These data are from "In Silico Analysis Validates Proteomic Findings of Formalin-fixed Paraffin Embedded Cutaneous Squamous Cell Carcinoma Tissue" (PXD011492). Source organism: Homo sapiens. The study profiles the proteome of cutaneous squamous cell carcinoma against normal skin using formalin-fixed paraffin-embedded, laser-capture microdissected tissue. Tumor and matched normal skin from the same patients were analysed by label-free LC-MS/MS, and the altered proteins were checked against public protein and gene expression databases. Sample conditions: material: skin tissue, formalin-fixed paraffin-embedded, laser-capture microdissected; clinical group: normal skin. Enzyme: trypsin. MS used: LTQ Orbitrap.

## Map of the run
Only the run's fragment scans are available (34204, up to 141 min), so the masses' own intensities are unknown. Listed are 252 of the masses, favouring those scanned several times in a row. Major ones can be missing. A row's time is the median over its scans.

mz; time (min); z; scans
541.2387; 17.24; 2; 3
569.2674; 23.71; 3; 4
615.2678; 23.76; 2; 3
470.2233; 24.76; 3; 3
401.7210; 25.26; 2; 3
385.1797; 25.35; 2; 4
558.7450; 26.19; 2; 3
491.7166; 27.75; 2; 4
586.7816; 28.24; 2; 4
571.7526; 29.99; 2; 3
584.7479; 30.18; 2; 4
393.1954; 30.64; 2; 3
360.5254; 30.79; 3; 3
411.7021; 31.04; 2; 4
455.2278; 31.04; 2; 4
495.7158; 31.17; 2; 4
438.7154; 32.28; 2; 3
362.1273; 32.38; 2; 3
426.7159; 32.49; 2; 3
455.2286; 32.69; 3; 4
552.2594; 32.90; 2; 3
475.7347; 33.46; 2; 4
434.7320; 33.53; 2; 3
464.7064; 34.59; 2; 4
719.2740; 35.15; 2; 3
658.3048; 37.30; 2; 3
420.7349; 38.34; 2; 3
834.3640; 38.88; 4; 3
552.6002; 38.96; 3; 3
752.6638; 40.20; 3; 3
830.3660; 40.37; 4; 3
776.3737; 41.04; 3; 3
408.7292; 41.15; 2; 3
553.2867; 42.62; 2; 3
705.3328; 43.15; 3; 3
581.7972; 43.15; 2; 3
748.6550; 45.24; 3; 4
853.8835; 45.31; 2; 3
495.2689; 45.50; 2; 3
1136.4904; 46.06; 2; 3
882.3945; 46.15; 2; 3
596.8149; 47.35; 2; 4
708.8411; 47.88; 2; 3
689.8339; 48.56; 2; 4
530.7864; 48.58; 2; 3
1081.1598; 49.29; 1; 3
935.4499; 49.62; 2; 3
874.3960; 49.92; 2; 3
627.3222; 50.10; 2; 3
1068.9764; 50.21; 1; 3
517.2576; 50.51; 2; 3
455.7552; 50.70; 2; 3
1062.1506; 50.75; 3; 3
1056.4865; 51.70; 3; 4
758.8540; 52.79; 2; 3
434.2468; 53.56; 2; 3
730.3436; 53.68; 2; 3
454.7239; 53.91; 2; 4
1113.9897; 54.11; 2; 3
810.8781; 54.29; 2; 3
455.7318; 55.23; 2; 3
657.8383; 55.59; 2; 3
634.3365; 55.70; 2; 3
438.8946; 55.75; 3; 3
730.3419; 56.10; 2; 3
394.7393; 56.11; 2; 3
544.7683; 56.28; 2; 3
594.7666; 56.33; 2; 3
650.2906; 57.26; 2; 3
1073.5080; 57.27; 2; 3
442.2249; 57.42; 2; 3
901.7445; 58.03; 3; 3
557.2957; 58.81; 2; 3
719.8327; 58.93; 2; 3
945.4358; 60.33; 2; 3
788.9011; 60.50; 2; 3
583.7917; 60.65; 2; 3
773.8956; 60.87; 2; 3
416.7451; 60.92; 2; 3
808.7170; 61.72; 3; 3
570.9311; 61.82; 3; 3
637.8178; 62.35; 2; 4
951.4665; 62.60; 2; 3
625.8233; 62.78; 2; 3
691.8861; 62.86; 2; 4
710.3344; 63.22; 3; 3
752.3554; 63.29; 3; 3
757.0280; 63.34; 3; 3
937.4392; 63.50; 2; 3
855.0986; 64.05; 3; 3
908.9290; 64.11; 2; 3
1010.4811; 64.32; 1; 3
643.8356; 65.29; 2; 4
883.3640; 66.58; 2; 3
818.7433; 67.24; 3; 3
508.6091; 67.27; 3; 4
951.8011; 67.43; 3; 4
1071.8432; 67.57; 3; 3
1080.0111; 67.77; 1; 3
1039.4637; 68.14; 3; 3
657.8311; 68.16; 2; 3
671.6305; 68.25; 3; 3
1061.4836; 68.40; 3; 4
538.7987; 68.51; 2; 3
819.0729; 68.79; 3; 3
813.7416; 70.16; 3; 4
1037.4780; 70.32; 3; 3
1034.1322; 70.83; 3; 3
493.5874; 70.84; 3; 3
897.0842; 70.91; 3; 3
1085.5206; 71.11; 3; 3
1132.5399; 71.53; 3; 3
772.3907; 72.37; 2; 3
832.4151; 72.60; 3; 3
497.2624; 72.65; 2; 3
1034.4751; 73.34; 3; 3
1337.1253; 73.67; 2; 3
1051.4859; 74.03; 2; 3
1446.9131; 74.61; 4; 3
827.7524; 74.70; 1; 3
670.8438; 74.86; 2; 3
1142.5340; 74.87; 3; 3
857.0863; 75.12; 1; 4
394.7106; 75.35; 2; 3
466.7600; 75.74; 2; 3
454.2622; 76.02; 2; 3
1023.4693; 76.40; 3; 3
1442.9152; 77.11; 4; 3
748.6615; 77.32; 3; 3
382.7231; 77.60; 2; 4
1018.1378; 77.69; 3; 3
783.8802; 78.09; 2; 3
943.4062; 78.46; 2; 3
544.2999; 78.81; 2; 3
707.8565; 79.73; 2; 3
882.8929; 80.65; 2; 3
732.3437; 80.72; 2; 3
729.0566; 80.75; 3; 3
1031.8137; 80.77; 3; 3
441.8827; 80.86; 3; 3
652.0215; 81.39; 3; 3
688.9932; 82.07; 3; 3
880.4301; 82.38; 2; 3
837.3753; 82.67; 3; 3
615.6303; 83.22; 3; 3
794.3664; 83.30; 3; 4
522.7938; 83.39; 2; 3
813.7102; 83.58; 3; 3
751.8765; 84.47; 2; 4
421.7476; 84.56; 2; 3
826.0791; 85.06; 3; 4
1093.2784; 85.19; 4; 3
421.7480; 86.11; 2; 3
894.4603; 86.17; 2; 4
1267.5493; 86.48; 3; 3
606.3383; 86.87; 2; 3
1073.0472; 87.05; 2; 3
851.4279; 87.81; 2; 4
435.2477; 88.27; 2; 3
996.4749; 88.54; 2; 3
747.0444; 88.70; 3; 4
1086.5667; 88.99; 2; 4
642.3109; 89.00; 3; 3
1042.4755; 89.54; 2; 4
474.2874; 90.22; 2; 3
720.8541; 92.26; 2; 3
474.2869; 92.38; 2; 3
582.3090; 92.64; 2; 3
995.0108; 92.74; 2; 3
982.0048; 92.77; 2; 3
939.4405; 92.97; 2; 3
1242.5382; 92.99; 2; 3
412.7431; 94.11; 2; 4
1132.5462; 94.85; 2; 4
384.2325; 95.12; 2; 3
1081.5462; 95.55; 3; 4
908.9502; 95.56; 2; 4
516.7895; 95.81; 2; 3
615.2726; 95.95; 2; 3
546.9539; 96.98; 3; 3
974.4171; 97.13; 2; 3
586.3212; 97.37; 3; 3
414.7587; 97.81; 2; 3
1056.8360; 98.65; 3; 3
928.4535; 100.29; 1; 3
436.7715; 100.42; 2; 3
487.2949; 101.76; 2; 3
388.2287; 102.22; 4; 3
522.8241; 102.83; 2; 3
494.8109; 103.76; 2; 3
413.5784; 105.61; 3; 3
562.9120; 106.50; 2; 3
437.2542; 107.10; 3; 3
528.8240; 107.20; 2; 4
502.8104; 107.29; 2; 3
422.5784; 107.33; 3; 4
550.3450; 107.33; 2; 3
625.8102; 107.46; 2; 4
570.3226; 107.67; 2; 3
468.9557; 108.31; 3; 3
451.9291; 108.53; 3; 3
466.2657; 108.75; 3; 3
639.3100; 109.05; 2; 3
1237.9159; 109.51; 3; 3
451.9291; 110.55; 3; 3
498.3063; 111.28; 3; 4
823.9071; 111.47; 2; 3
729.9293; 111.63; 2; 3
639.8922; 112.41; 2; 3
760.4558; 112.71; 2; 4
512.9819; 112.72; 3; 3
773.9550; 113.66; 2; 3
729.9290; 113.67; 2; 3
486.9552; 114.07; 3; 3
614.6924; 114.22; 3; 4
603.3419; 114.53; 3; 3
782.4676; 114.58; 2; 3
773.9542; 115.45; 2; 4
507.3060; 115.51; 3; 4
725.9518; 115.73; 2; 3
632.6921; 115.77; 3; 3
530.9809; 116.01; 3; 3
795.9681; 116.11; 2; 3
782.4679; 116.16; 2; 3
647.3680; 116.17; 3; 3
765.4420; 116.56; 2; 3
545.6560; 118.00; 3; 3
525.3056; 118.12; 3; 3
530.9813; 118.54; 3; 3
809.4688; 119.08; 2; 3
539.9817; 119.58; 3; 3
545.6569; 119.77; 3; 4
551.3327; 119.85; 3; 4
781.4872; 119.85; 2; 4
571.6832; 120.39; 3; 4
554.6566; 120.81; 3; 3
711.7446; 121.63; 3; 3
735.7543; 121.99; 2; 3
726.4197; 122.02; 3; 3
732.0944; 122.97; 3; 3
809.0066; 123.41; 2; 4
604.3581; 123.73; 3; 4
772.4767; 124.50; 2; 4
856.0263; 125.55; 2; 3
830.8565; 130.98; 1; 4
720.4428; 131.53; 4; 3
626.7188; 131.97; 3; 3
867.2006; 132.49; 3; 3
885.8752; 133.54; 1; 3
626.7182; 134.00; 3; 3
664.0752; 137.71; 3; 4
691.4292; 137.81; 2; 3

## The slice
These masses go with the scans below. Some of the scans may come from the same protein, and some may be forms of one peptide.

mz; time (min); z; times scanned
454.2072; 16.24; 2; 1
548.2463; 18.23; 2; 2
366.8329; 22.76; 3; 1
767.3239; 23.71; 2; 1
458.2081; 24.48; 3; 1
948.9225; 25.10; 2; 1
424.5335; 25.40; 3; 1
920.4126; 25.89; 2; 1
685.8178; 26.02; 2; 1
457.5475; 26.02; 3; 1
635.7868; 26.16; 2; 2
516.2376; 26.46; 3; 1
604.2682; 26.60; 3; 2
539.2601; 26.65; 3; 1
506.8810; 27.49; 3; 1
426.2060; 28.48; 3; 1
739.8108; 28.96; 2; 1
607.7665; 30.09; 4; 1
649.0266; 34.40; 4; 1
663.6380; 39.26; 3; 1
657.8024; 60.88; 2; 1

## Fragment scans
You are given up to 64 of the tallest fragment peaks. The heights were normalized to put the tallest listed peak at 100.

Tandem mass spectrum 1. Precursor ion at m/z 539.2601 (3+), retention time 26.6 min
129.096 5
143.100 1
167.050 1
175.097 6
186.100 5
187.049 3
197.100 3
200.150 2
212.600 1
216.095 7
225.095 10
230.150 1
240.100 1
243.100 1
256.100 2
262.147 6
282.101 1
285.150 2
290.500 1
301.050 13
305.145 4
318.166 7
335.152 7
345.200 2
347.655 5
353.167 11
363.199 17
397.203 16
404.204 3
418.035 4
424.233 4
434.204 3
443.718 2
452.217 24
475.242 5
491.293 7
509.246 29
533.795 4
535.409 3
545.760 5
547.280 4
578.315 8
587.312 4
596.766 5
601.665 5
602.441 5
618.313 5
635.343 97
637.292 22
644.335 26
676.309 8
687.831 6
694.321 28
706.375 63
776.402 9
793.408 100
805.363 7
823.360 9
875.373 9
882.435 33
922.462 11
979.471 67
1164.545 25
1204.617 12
Interpreted peaks:
197.100: a2
216.095: int SQ
225.095: b2
262.147: y2
335.152: b3-18
363.199: y3
397.203: y8(2+)
434.204: b4-18
452.217: b4
491.293: y4
509.246: b5
545.760: y11-17(2+)
578.315: y5
618.313: y6-17
635.343: y6
637.292: b6
676.309: b7-18
687.831: y14-17(2+)
694.321: b7
706.375: y7
776.402: y8-17
793.408: y8
805.363: b8-18
823.360: b8
922.462: y9
979.471: y10
1164.545: y12
Best match: HSQVGQGESAGSKTSR (confidence 99%)

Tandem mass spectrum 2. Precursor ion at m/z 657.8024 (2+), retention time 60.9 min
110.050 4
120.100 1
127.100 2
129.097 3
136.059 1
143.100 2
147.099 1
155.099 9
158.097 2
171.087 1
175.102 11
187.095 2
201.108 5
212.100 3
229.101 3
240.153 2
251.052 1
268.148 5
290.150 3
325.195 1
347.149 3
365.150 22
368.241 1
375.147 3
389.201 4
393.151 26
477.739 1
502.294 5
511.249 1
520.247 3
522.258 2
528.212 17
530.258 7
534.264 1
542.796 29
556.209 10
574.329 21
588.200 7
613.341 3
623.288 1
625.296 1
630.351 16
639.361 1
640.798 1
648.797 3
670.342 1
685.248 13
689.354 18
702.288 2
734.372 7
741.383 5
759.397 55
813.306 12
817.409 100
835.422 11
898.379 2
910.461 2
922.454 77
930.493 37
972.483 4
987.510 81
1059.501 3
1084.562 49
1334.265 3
Interpreted peaks:
290.150: y2
365.150: a4
393.151: b4
502.294: y4
528.212: a5
530.258: y8(2+)
556.209: b5
630.351: y5
648.797: precursor-18(2+)
685.248: b6
741.383: y6-18
759.397: y6
813.306: b7
922.454: y7
1059.501: y8
Best match: (-17.03)-QGSHYEQLVDR (confidence 99%)

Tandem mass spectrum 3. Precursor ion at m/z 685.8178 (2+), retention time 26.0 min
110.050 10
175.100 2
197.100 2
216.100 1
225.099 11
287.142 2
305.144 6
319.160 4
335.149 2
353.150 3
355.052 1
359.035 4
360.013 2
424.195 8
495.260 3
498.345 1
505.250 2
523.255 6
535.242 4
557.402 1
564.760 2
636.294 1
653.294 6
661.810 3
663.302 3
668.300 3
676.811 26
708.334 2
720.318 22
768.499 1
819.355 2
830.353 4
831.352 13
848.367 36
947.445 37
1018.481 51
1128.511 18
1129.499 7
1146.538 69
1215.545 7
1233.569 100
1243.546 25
Interpreted peaks:
197.100: a2
225.099: b2
353.150: b3
424.195: b4
495.260: a5
505.250: b5-18
523.255: b5
535.242: y5
663.302: y6
676.811: precursor-18(2+)
708.334: b7
720.318: y7
831.352: y8-17
947.445: y9
1018.481: y10
1146.538: y11
1233.569: y12
Best match: HSQAVQGQSEGSR (confidence 99%)

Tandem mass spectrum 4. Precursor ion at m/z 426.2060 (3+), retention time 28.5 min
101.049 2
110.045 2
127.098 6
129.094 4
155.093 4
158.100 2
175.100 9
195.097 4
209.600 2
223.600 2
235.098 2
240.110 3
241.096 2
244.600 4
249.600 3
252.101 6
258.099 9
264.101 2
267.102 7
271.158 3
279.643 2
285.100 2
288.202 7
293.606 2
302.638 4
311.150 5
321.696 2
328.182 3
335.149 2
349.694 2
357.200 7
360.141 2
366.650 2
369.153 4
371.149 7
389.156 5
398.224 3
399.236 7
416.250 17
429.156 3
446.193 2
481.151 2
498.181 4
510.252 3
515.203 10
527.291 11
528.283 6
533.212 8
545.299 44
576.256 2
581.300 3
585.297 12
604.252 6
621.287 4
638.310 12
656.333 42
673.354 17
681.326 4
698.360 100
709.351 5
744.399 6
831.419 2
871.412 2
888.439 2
Interpreted peaks:
223.600: b4(2+)
288.202: y2
302.638: b6(2+)
328.182: y5-18(2+)
371.149: b3-18
399.236: y3-17
416.250: y3
429.156: b4-17
446.193: b4
515.203: b5-18
527.291: y4-18
528.283: y4-17
533.212: b5
545.299: y4
576.256: a6
604.252: b6
656.333: y5-17
673.354: y5
744.399: y6
831.419: y7
871.412: y8-17
888.439: y8
Best match: NHHGSAQEQLR (confidence 99%)

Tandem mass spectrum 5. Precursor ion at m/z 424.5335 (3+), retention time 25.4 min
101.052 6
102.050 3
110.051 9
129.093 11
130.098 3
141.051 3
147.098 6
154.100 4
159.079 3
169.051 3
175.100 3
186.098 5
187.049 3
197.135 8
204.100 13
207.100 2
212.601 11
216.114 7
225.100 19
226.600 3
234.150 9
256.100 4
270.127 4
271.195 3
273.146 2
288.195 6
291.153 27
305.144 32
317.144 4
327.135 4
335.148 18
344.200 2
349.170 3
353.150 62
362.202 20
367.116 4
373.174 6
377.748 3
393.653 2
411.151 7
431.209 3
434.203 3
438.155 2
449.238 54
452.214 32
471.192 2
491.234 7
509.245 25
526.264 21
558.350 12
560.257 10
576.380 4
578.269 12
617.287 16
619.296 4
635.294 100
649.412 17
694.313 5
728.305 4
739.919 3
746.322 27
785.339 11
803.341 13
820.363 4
Relative to scan 1, the neutral mass is about 344.18 Da lighter. The peaks in common include scan 1's b2, b5 and b7. Moved by the same mass: scan 1's y7 to 362.202 (y4 here), y8 to 449.238 (y5 here), y9 to 578.269 (y6 here), y10 to 635.294 (y7 here), y12 to 820.363 (y9 here).
Interpreted peaks:
216.114: y5-18(2+)
225.100: b2
335.148: b3-18
344.200: y4-18
353.150: b3
362.202: y4
373.174: y8-18(2+)
449.238: y5
491.234: b5-18
509.245: b5
560.257: y6-18
578.269: y6
617.287: y7-18
619.296: b6-18
635.294: y7
694.313: b7
746.322: y8-17
803.341: y9-17
820.363: y9
Best match: HSQVGQGESAGSK (confidence 99%)

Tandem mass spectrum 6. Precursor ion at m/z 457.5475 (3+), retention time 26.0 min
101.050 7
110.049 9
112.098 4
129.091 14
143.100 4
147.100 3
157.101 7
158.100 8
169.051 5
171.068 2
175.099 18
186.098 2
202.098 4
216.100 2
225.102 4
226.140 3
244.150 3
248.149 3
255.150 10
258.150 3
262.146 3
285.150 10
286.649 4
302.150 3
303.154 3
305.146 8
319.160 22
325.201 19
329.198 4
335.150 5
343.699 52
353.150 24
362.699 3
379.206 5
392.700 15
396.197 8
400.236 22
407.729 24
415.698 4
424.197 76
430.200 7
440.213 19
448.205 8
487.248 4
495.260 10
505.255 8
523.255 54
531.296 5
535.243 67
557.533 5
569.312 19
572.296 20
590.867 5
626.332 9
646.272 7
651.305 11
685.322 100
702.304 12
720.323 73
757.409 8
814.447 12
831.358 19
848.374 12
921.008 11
Same neutral mass as scan 3, in a different charge state and at about the same time. Shared peaks include scan 3's b2, b3, b4, b5, y5 and y7.
Interpreted peaks:
216.100: y4-17(2+)
225.102: b2
262.146: y2
302.150: y3-17
335.150: b3-18
353.150: b3
396.197: a4
415.698: y8-18(2+)
424.197: b4
430.200: y4-18
448.205: y4
495.260: a5
505.255: b5-18
523.255: b5
535.243: y5
646.272: y6-17
651.305: b6
702.304: y7-18
720.323: y7
831.358: y8-17
848.374: y8
Best match: HSQAVQGQSEGSR (confidence 99%)

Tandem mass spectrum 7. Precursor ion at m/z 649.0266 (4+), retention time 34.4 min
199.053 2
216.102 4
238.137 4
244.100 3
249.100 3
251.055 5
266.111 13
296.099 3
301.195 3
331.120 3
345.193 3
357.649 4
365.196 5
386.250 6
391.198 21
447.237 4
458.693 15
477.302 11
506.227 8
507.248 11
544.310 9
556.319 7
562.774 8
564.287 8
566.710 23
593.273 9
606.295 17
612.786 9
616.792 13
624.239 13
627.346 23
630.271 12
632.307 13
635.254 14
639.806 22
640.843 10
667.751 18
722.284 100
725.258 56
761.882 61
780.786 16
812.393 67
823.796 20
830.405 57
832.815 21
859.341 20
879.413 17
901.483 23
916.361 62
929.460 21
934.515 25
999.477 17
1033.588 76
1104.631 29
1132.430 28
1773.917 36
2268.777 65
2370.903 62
Interpreted peaks:
331.120: int SQD
345.193: b3
391.198: y3
458.693: y8(2+)
506.227: y4
624.239: y11(2+)
635.254: y5
667.751: y12(2+)
722.284: y6
725.258: y13(2+)
780.786: y14-17(2+)
812.393: b8-17
823.796: y15-18(2+)
832.815: y15(2+)
859.341: y7
916.361: y8
1132.430: y10
Best match: TSRPRGSSVSQDSDSEGHSEDSER isolated at M+1 (confidence 65%); else TSRPRGSSVSQ(+0.98)DSDSEGHSEDSER (confidence 20%)
The extra dalton could be deamidation or an isotope peak.

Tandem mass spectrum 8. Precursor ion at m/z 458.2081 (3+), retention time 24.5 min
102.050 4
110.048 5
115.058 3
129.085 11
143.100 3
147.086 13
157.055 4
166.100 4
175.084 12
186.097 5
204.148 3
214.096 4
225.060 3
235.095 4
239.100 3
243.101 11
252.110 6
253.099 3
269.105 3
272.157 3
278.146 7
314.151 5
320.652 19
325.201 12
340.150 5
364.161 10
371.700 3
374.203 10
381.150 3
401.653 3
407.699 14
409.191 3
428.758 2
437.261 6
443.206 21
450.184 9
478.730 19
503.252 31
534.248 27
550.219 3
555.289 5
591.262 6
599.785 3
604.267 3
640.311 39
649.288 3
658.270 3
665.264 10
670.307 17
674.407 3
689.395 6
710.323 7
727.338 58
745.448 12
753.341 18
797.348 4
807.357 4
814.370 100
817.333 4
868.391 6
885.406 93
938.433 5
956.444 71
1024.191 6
Interpreted peaks:
320.652: y5(2+)
443.206: y8(2+)
478.730: y9(2+)
503.252: y4
534.248: y10-17(2+)
591.262: y12-17(2+)
599.785: y12(2+)
640.311: y5
710.323: y6-17
727.338: y6
797.348: y7-17
814.370: y7
868.391: y8-17
885.406: y8
938.433: y9-18
956.444: y9
Best match: SSGGQAASSHEQAR (confidence 99%)

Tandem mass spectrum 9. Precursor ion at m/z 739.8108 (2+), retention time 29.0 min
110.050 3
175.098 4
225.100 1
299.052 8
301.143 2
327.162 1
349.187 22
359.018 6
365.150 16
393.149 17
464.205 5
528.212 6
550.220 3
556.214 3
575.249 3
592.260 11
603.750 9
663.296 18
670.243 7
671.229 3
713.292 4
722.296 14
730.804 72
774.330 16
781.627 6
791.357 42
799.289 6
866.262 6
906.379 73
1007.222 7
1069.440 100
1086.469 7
Interpreted peaks:
393.149: b4-17
464.205: y4
556.214: b5-17
592.260: y5
603.750: y10(2+)
663.296: y6
670.243: b6-18
671.229: b6-17
730.804: precursor-18(2+)
774.330: y7-17
791.357: y7
799.289: b7-17
906.379: y8
1069.440: y9
Best match: QGSHYDQAQDSSR (confidence 99%)

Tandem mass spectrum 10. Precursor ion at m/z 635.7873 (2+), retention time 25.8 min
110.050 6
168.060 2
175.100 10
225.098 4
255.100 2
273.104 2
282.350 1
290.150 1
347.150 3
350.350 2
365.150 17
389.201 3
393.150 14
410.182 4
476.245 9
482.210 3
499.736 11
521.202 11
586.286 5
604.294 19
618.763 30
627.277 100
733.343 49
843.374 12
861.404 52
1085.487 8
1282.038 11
Interpreted peaks:
225.098: int SH
290.150: y2
393.150: b4-17
410.182: b4
476.245: y4
482.210: b9-18(2+)
499.736: y8(2+)
521.202: b5-17
586.286: y5-18
604.294: y5
627.277: precursor-17(2+)
733.343: y6
861.404: y7
1085.487: y9
Best match: QGSHQEQSVDR (confidence 99%)

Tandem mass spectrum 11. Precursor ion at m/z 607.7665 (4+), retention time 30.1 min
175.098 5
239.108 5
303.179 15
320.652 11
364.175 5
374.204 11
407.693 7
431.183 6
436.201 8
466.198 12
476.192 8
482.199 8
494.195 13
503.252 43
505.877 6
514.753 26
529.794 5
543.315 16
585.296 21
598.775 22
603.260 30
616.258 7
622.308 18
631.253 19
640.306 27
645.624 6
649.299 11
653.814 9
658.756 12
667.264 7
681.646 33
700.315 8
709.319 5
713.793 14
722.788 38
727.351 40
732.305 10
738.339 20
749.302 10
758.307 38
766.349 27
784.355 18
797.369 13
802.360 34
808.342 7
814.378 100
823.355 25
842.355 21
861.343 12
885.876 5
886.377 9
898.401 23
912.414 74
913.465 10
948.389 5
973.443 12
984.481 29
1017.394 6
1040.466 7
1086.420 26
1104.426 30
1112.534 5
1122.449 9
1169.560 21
Interpreted peaks:
364.175: y6(2+)
407.693: y7(2+)
431.183: b8(2+)
466.198: a5
476.192: b5-18
482.199: b14(3+)
494.195: b5
503.252: y4
505.877: b15(3+)
585.296: y11(2+)
603.260: precursor-18(4+)
622.308: y5-18
631.253: b6
640.306: y5
645.624: y18(3+)
653.814: y12(2+)
658.756: b13(2+)
713.793: b14-18(2+)
722.788: b14(2+)
727.351: y6
732.305: b7
749.302: b15-18(2+)
758.307: b15(2+)
784.355: y15(2+)
797.369: y7-17
814.378: y7
842.355: b17-18(2+)
861.343: b8
885.876: b18-18(2+)
886.377: b18-17(2+)
913.465: y8
948.389: b9
984.481: y9
1017.394: b10-18
1104.426: b11-18
1112.534: y10
1122.449: b11
1169.560: y11
Best match: (-17.03)-QSGTHHTESSSHGQAVSSHEQAR (confidence 99%)

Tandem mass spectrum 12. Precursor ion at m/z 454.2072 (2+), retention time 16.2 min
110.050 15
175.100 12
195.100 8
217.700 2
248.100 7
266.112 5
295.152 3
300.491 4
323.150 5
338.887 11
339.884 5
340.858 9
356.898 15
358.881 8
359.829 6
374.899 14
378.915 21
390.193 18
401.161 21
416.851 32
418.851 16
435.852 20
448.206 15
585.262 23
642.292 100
Interpreted peaks:
295.152: a4
323.150: b4
448.206: y4
585.262: y5
642.292: y6
Best match: AGHGHSADR (confidence 90%)

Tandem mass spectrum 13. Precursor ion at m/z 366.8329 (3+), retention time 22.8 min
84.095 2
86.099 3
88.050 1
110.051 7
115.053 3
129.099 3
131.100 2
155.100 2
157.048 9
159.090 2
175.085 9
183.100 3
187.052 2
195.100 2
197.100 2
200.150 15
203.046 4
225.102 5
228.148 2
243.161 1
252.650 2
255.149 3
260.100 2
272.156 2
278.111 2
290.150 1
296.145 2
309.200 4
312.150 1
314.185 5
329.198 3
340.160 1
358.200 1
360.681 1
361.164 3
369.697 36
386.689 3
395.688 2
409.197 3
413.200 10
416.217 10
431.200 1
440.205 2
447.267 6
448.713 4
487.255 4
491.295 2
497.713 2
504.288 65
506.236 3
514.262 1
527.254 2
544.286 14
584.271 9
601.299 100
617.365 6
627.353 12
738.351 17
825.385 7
Interpreted peaks:
255.149: y2-17
278.111: b6(2+)
329.198: y3
360.681: y7-18(2+)
361.164: precursor-17(3+)
413.200: y8(2+)
440.205: y9-17(2+)
448.713: y9(2+)
497.713: y10-17(2+)
506.236: y10(2+)
527.254: y5-17
544.286: y5
584.271: y6-17
601.299: y6
738.351: y7
825.385: y8
Best match: SDASHGQSGPR (confidence 99%)

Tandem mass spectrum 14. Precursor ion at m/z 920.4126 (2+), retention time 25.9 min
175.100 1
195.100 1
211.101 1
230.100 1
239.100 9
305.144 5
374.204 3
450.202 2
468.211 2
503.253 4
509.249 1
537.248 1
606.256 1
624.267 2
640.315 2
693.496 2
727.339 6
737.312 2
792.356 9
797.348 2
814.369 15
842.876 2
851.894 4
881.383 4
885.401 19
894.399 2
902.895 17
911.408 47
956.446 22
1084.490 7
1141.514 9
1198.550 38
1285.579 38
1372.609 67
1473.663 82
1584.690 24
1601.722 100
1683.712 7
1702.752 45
Against scan 8, this peptide measures about 467.21 Da heavier. The peaks in common include that scan's y4, y5, y6, y7, y8 and y9.
Interpreted peaks:
374.204: y3
450.202: b4-18
468.211: b4
503.253: y4
537.248: b5-18
624.267: b6-18
640.315: y5
727.339: y6
792.356: y16-18(2+)
797.348: y7-17
814.369: y7
842.876: y17-18(2+)
851.894: y17(2+)
885.401: y8
911.408: precursor-18(2+)
956.446: y9
1084.490: y10
1141.514: y11
1198.550: y12
1285.579: y13
1372.609: y14
1473.663: y15
1584.690: y16-17
1601.722: y16
1702.752: y17
Best match: HTQTSSGGQAASSHEQAR (confidence 99%)

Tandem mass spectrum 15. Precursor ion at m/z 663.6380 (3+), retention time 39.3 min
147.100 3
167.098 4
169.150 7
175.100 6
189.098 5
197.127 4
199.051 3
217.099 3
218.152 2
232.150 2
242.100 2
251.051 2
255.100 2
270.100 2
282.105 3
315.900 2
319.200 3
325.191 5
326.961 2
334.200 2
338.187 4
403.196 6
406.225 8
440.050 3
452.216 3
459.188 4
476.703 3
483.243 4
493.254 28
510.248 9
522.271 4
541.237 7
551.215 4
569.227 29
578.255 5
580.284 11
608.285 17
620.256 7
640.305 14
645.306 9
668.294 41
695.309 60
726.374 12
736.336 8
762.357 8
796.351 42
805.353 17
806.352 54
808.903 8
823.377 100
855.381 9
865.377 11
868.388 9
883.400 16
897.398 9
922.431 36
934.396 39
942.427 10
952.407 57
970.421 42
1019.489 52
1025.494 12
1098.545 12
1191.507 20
Interpreted peaks:
197.127: int PV
218.152: y2
319.200: y3
406.225: y4
476.703: b9-18(2+)
493.254: y5
510.248: y10(2+)
551.215: b5-18
569.227: b5
608.285: y6
668.294: b6
695.309: y7
796.351: b7
805.353: y8-18
806.352: y8-17
823.377: y8
865.377: b8-18
883.400: b8
922.431: y9
952.407: b9-18
970.421: b9
1019.489: y10
Best match: DTASH(+57.02)VQSSPVQSDSSTAK (confidence 50%); else (+57.02)-DTASHVQSSPVQSDSSTAK (confidence 15%)
The fragments leave the site open.

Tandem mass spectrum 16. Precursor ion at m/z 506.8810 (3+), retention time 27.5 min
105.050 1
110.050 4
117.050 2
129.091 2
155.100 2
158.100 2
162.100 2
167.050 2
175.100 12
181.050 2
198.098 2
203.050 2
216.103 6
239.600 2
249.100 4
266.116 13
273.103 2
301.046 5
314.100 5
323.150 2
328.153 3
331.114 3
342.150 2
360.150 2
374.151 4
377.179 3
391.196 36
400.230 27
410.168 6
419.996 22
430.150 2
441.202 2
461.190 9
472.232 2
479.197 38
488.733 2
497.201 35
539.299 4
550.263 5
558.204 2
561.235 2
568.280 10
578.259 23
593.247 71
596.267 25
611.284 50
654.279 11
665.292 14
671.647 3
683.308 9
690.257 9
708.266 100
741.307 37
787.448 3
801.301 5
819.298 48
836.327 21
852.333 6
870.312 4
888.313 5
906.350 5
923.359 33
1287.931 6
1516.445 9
Interpreted peaks:
249.100: b2-17
323.150: b3
342.150: b7(2+)
360.150: int QGSS
391.196: y3
410.168: b4
479.197: b5-18
497.201: b5
568.280: a6
578.259: b6-18
593.247: y5
596.267: b6
665.292: b7-18
683.308: b7
690.257: y6-18
708.266: y6
819.298: y7-17
836.327: y7
906.350: y8-17
923.359: y8
Best match: HQGSSVSQDSDSER (confidence 99%)

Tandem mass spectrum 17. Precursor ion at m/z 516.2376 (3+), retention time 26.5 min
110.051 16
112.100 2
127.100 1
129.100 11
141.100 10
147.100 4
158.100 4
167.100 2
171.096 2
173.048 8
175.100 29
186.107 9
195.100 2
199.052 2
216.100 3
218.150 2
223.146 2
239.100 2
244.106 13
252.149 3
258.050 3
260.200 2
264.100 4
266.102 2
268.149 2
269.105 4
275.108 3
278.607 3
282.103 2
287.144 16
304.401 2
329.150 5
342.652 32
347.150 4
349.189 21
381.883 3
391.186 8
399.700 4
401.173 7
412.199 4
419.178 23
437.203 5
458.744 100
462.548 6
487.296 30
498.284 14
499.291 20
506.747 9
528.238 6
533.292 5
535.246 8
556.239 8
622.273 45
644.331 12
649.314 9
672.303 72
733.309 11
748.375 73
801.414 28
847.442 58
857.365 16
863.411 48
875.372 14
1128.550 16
Interpreted peaks:
342.652: b6(2+)
349.189: y3
391.186: a4
401.173: b4-18
419.178: b4
506.747: b9(2+)
535.246: y5
556.239: b5
622.273: y6
733.309: y7-17
863.411: y8
1128.550: y10
Best match: HGSHHQLQSADSSR (confidence 90%)

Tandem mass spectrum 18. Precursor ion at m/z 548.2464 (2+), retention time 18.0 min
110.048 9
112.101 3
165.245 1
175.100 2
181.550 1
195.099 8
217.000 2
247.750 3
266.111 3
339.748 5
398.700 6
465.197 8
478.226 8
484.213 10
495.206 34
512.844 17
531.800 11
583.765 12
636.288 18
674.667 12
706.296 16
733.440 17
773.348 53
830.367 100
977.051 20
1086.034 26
Interpreted peaks:
478.226: y4
484.213: y9(2+)
636.288: y6
773.348: y7
830.367: y8
Best match: AGHGHSAESSR (confidence 99%)

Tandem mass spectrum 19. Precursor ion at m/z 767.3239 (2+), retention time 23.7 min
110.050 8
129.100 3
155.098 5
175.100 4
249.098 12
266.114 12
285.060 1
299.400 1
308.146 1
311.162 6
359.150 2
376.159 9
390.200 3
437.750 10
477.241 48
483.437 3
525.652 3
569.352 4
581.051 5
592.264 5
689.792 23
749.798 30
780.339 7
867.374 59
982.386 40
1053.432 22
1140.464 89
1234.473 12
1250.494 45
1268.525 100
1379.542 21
Interpreted peaks:
249.098: b2-17
390.200: y4
477.241: y5
592.264: y6
689.792: y14-18(2+)
780.339: y8
867.374: y9
982.386: y10
1053.432: y11
1140.464: y12
1250.494: y13-18
1268.525: y13
1379.542: y14-17
Best match: HQQSADSSTDSGTGR (confidence 99%)

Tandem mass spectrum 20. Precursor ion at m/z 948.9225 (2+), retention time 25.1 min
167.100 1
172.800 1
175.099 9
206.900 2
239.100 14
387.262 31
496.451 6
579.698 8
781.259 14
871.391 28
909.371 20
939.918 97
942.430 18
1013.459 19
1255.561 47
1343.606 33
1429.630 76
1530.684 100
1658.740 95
Interpreted peaks:
871.391: y7
939.918: precursor-18(2+)
942.430: y8
1013.459: y9
1255.561: y12
1429.630: y14
1530.684: y15
1658.740: y16
Best match: HTQTSSGGQAASSH(+57.02)EQAR (confidence 35%)

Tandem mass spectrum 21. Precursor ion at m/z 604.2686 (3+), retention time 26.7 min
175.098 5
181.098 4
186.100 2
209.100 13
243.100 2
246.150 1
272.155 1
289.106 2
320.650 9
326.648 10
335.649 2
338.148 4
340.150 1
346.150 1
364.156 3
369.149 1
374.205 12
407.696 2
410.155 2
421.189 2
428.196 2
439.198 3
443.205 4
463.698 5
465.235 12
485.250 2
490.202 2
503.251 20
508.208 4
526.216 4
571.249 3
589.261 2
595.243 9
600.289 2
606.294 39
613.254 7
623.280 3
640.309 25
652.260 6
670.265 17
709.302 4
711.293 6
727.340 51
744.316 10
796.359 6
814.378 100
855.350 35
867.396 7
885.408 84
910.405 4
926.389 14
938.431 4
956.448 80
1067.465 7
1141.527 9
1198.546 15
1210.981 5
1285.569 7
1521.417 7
Against scan 8, the neutral mass is about 438.18 Da heavier. Shared peaks include that scan's y4, y5, y6, y7, y8, y8(2+) and y9.
Interpreted peaks:
209.100: b2
246.150: y2
335.649: b7(2+)
338.148: b3
364.156: b8(2+)
374.205: y3
407.696: y7(2+)
421.189: b4-18
439.198: b4
443.205: y8(2+)
463.698: b10(2+)
485.250: y4-18
490.202: b11-18(2+)
503.251: y4
508.208: b5-18
526.216: b5
595.243: b6-18
613.254: b6
623.280: y5-17
640.309: y5
652.260: b7-18
670.265: b7
709.302: b8-18
727.340: y6
796.359: y7-18
814.378: y7
855.350: b9
867.396: y8-18
885.408: y8
926.389: b10
938.431: y9-18
956.448: y9
1067.465: y10-17
1141.527: y11
1198.546: y12
1285.569: y13
Best match: HAETSSGGQAASSHEQAR (confidence 99%)

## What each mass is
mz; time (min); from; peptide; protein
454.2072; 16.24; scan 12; AGHGHSADR; FLG
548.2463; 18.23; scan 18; AGHGHSAESSR; FLG
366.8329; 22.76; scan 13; SDASHGQSGPR; FLG
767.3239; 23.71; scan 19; HQQSADSSTDSGTGR; FLG
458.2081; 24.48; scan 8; SSGGQAASSHEQAR; FLG
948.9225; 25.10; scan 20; HTQTSSGGQAASSH(+57.02)EQAR (only a guess); FLG, if the peptide is right
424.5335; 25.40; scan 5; HSQVGQGESAGSK; FLG
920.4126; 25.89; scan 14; HTQTSSGGQAASSHEQAR; FLG
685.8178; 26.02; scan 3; HSQAVQGQSEGSR; FLG
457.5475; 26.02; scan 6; HSQAVQGQSEGSR; FLG
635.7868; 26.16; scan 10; QGSHQEQSVDR; FLG
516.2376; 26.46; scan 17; HGSHHQLQSADSSR; FLG
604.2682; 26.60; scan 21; HAETSSGGQAASSHEQAR; FLG
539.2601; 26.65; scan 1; HSQVGQGESAGSKTSR; FLG
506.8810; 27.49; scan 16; HQGSSVSQDSDSER; FLG
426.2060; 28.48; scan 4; NHHGSAQEQLR; FLG
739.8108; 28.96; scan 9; QGSHYDQAQDSSR; FLG
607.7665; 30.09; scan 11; (-17.03)-QSGTHHTESSSHGQAVSSHEQAR; FLG
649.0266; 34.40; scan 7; TSRPRGSSVSQDSDSEGHSEDSER isolated at M+1 (uncertain); FLG
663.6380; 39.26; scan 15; DTASH(+57.02)VQSSPVQSDSSTAK (uncertain); FLG, if the peptide is right
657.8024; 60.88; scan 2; (-17.03)-QGSHYEQLVDR; FLG

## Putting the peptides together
- Scans 1, 2, 3, 4, 5, 6, 7, 8, 9, 10, 11, 12, 13, 14, 16, 17, 18, 19 and 21: 18 peptides of Filaggrin (FLG, P20930). These scans cover residues 1009-1026, 1265-1278, 1328-1350, 1528-1538, 1573-1588, 1685-1699, 2005-2018, 2115-2127, 2150-2160, 2235-2258, 2290-2300, 2474-2484, 2590-2600, 2630-2647, 2870-2882 and 3262-3270 of its 4061 residues. Scans 15 and 20 may belong here too.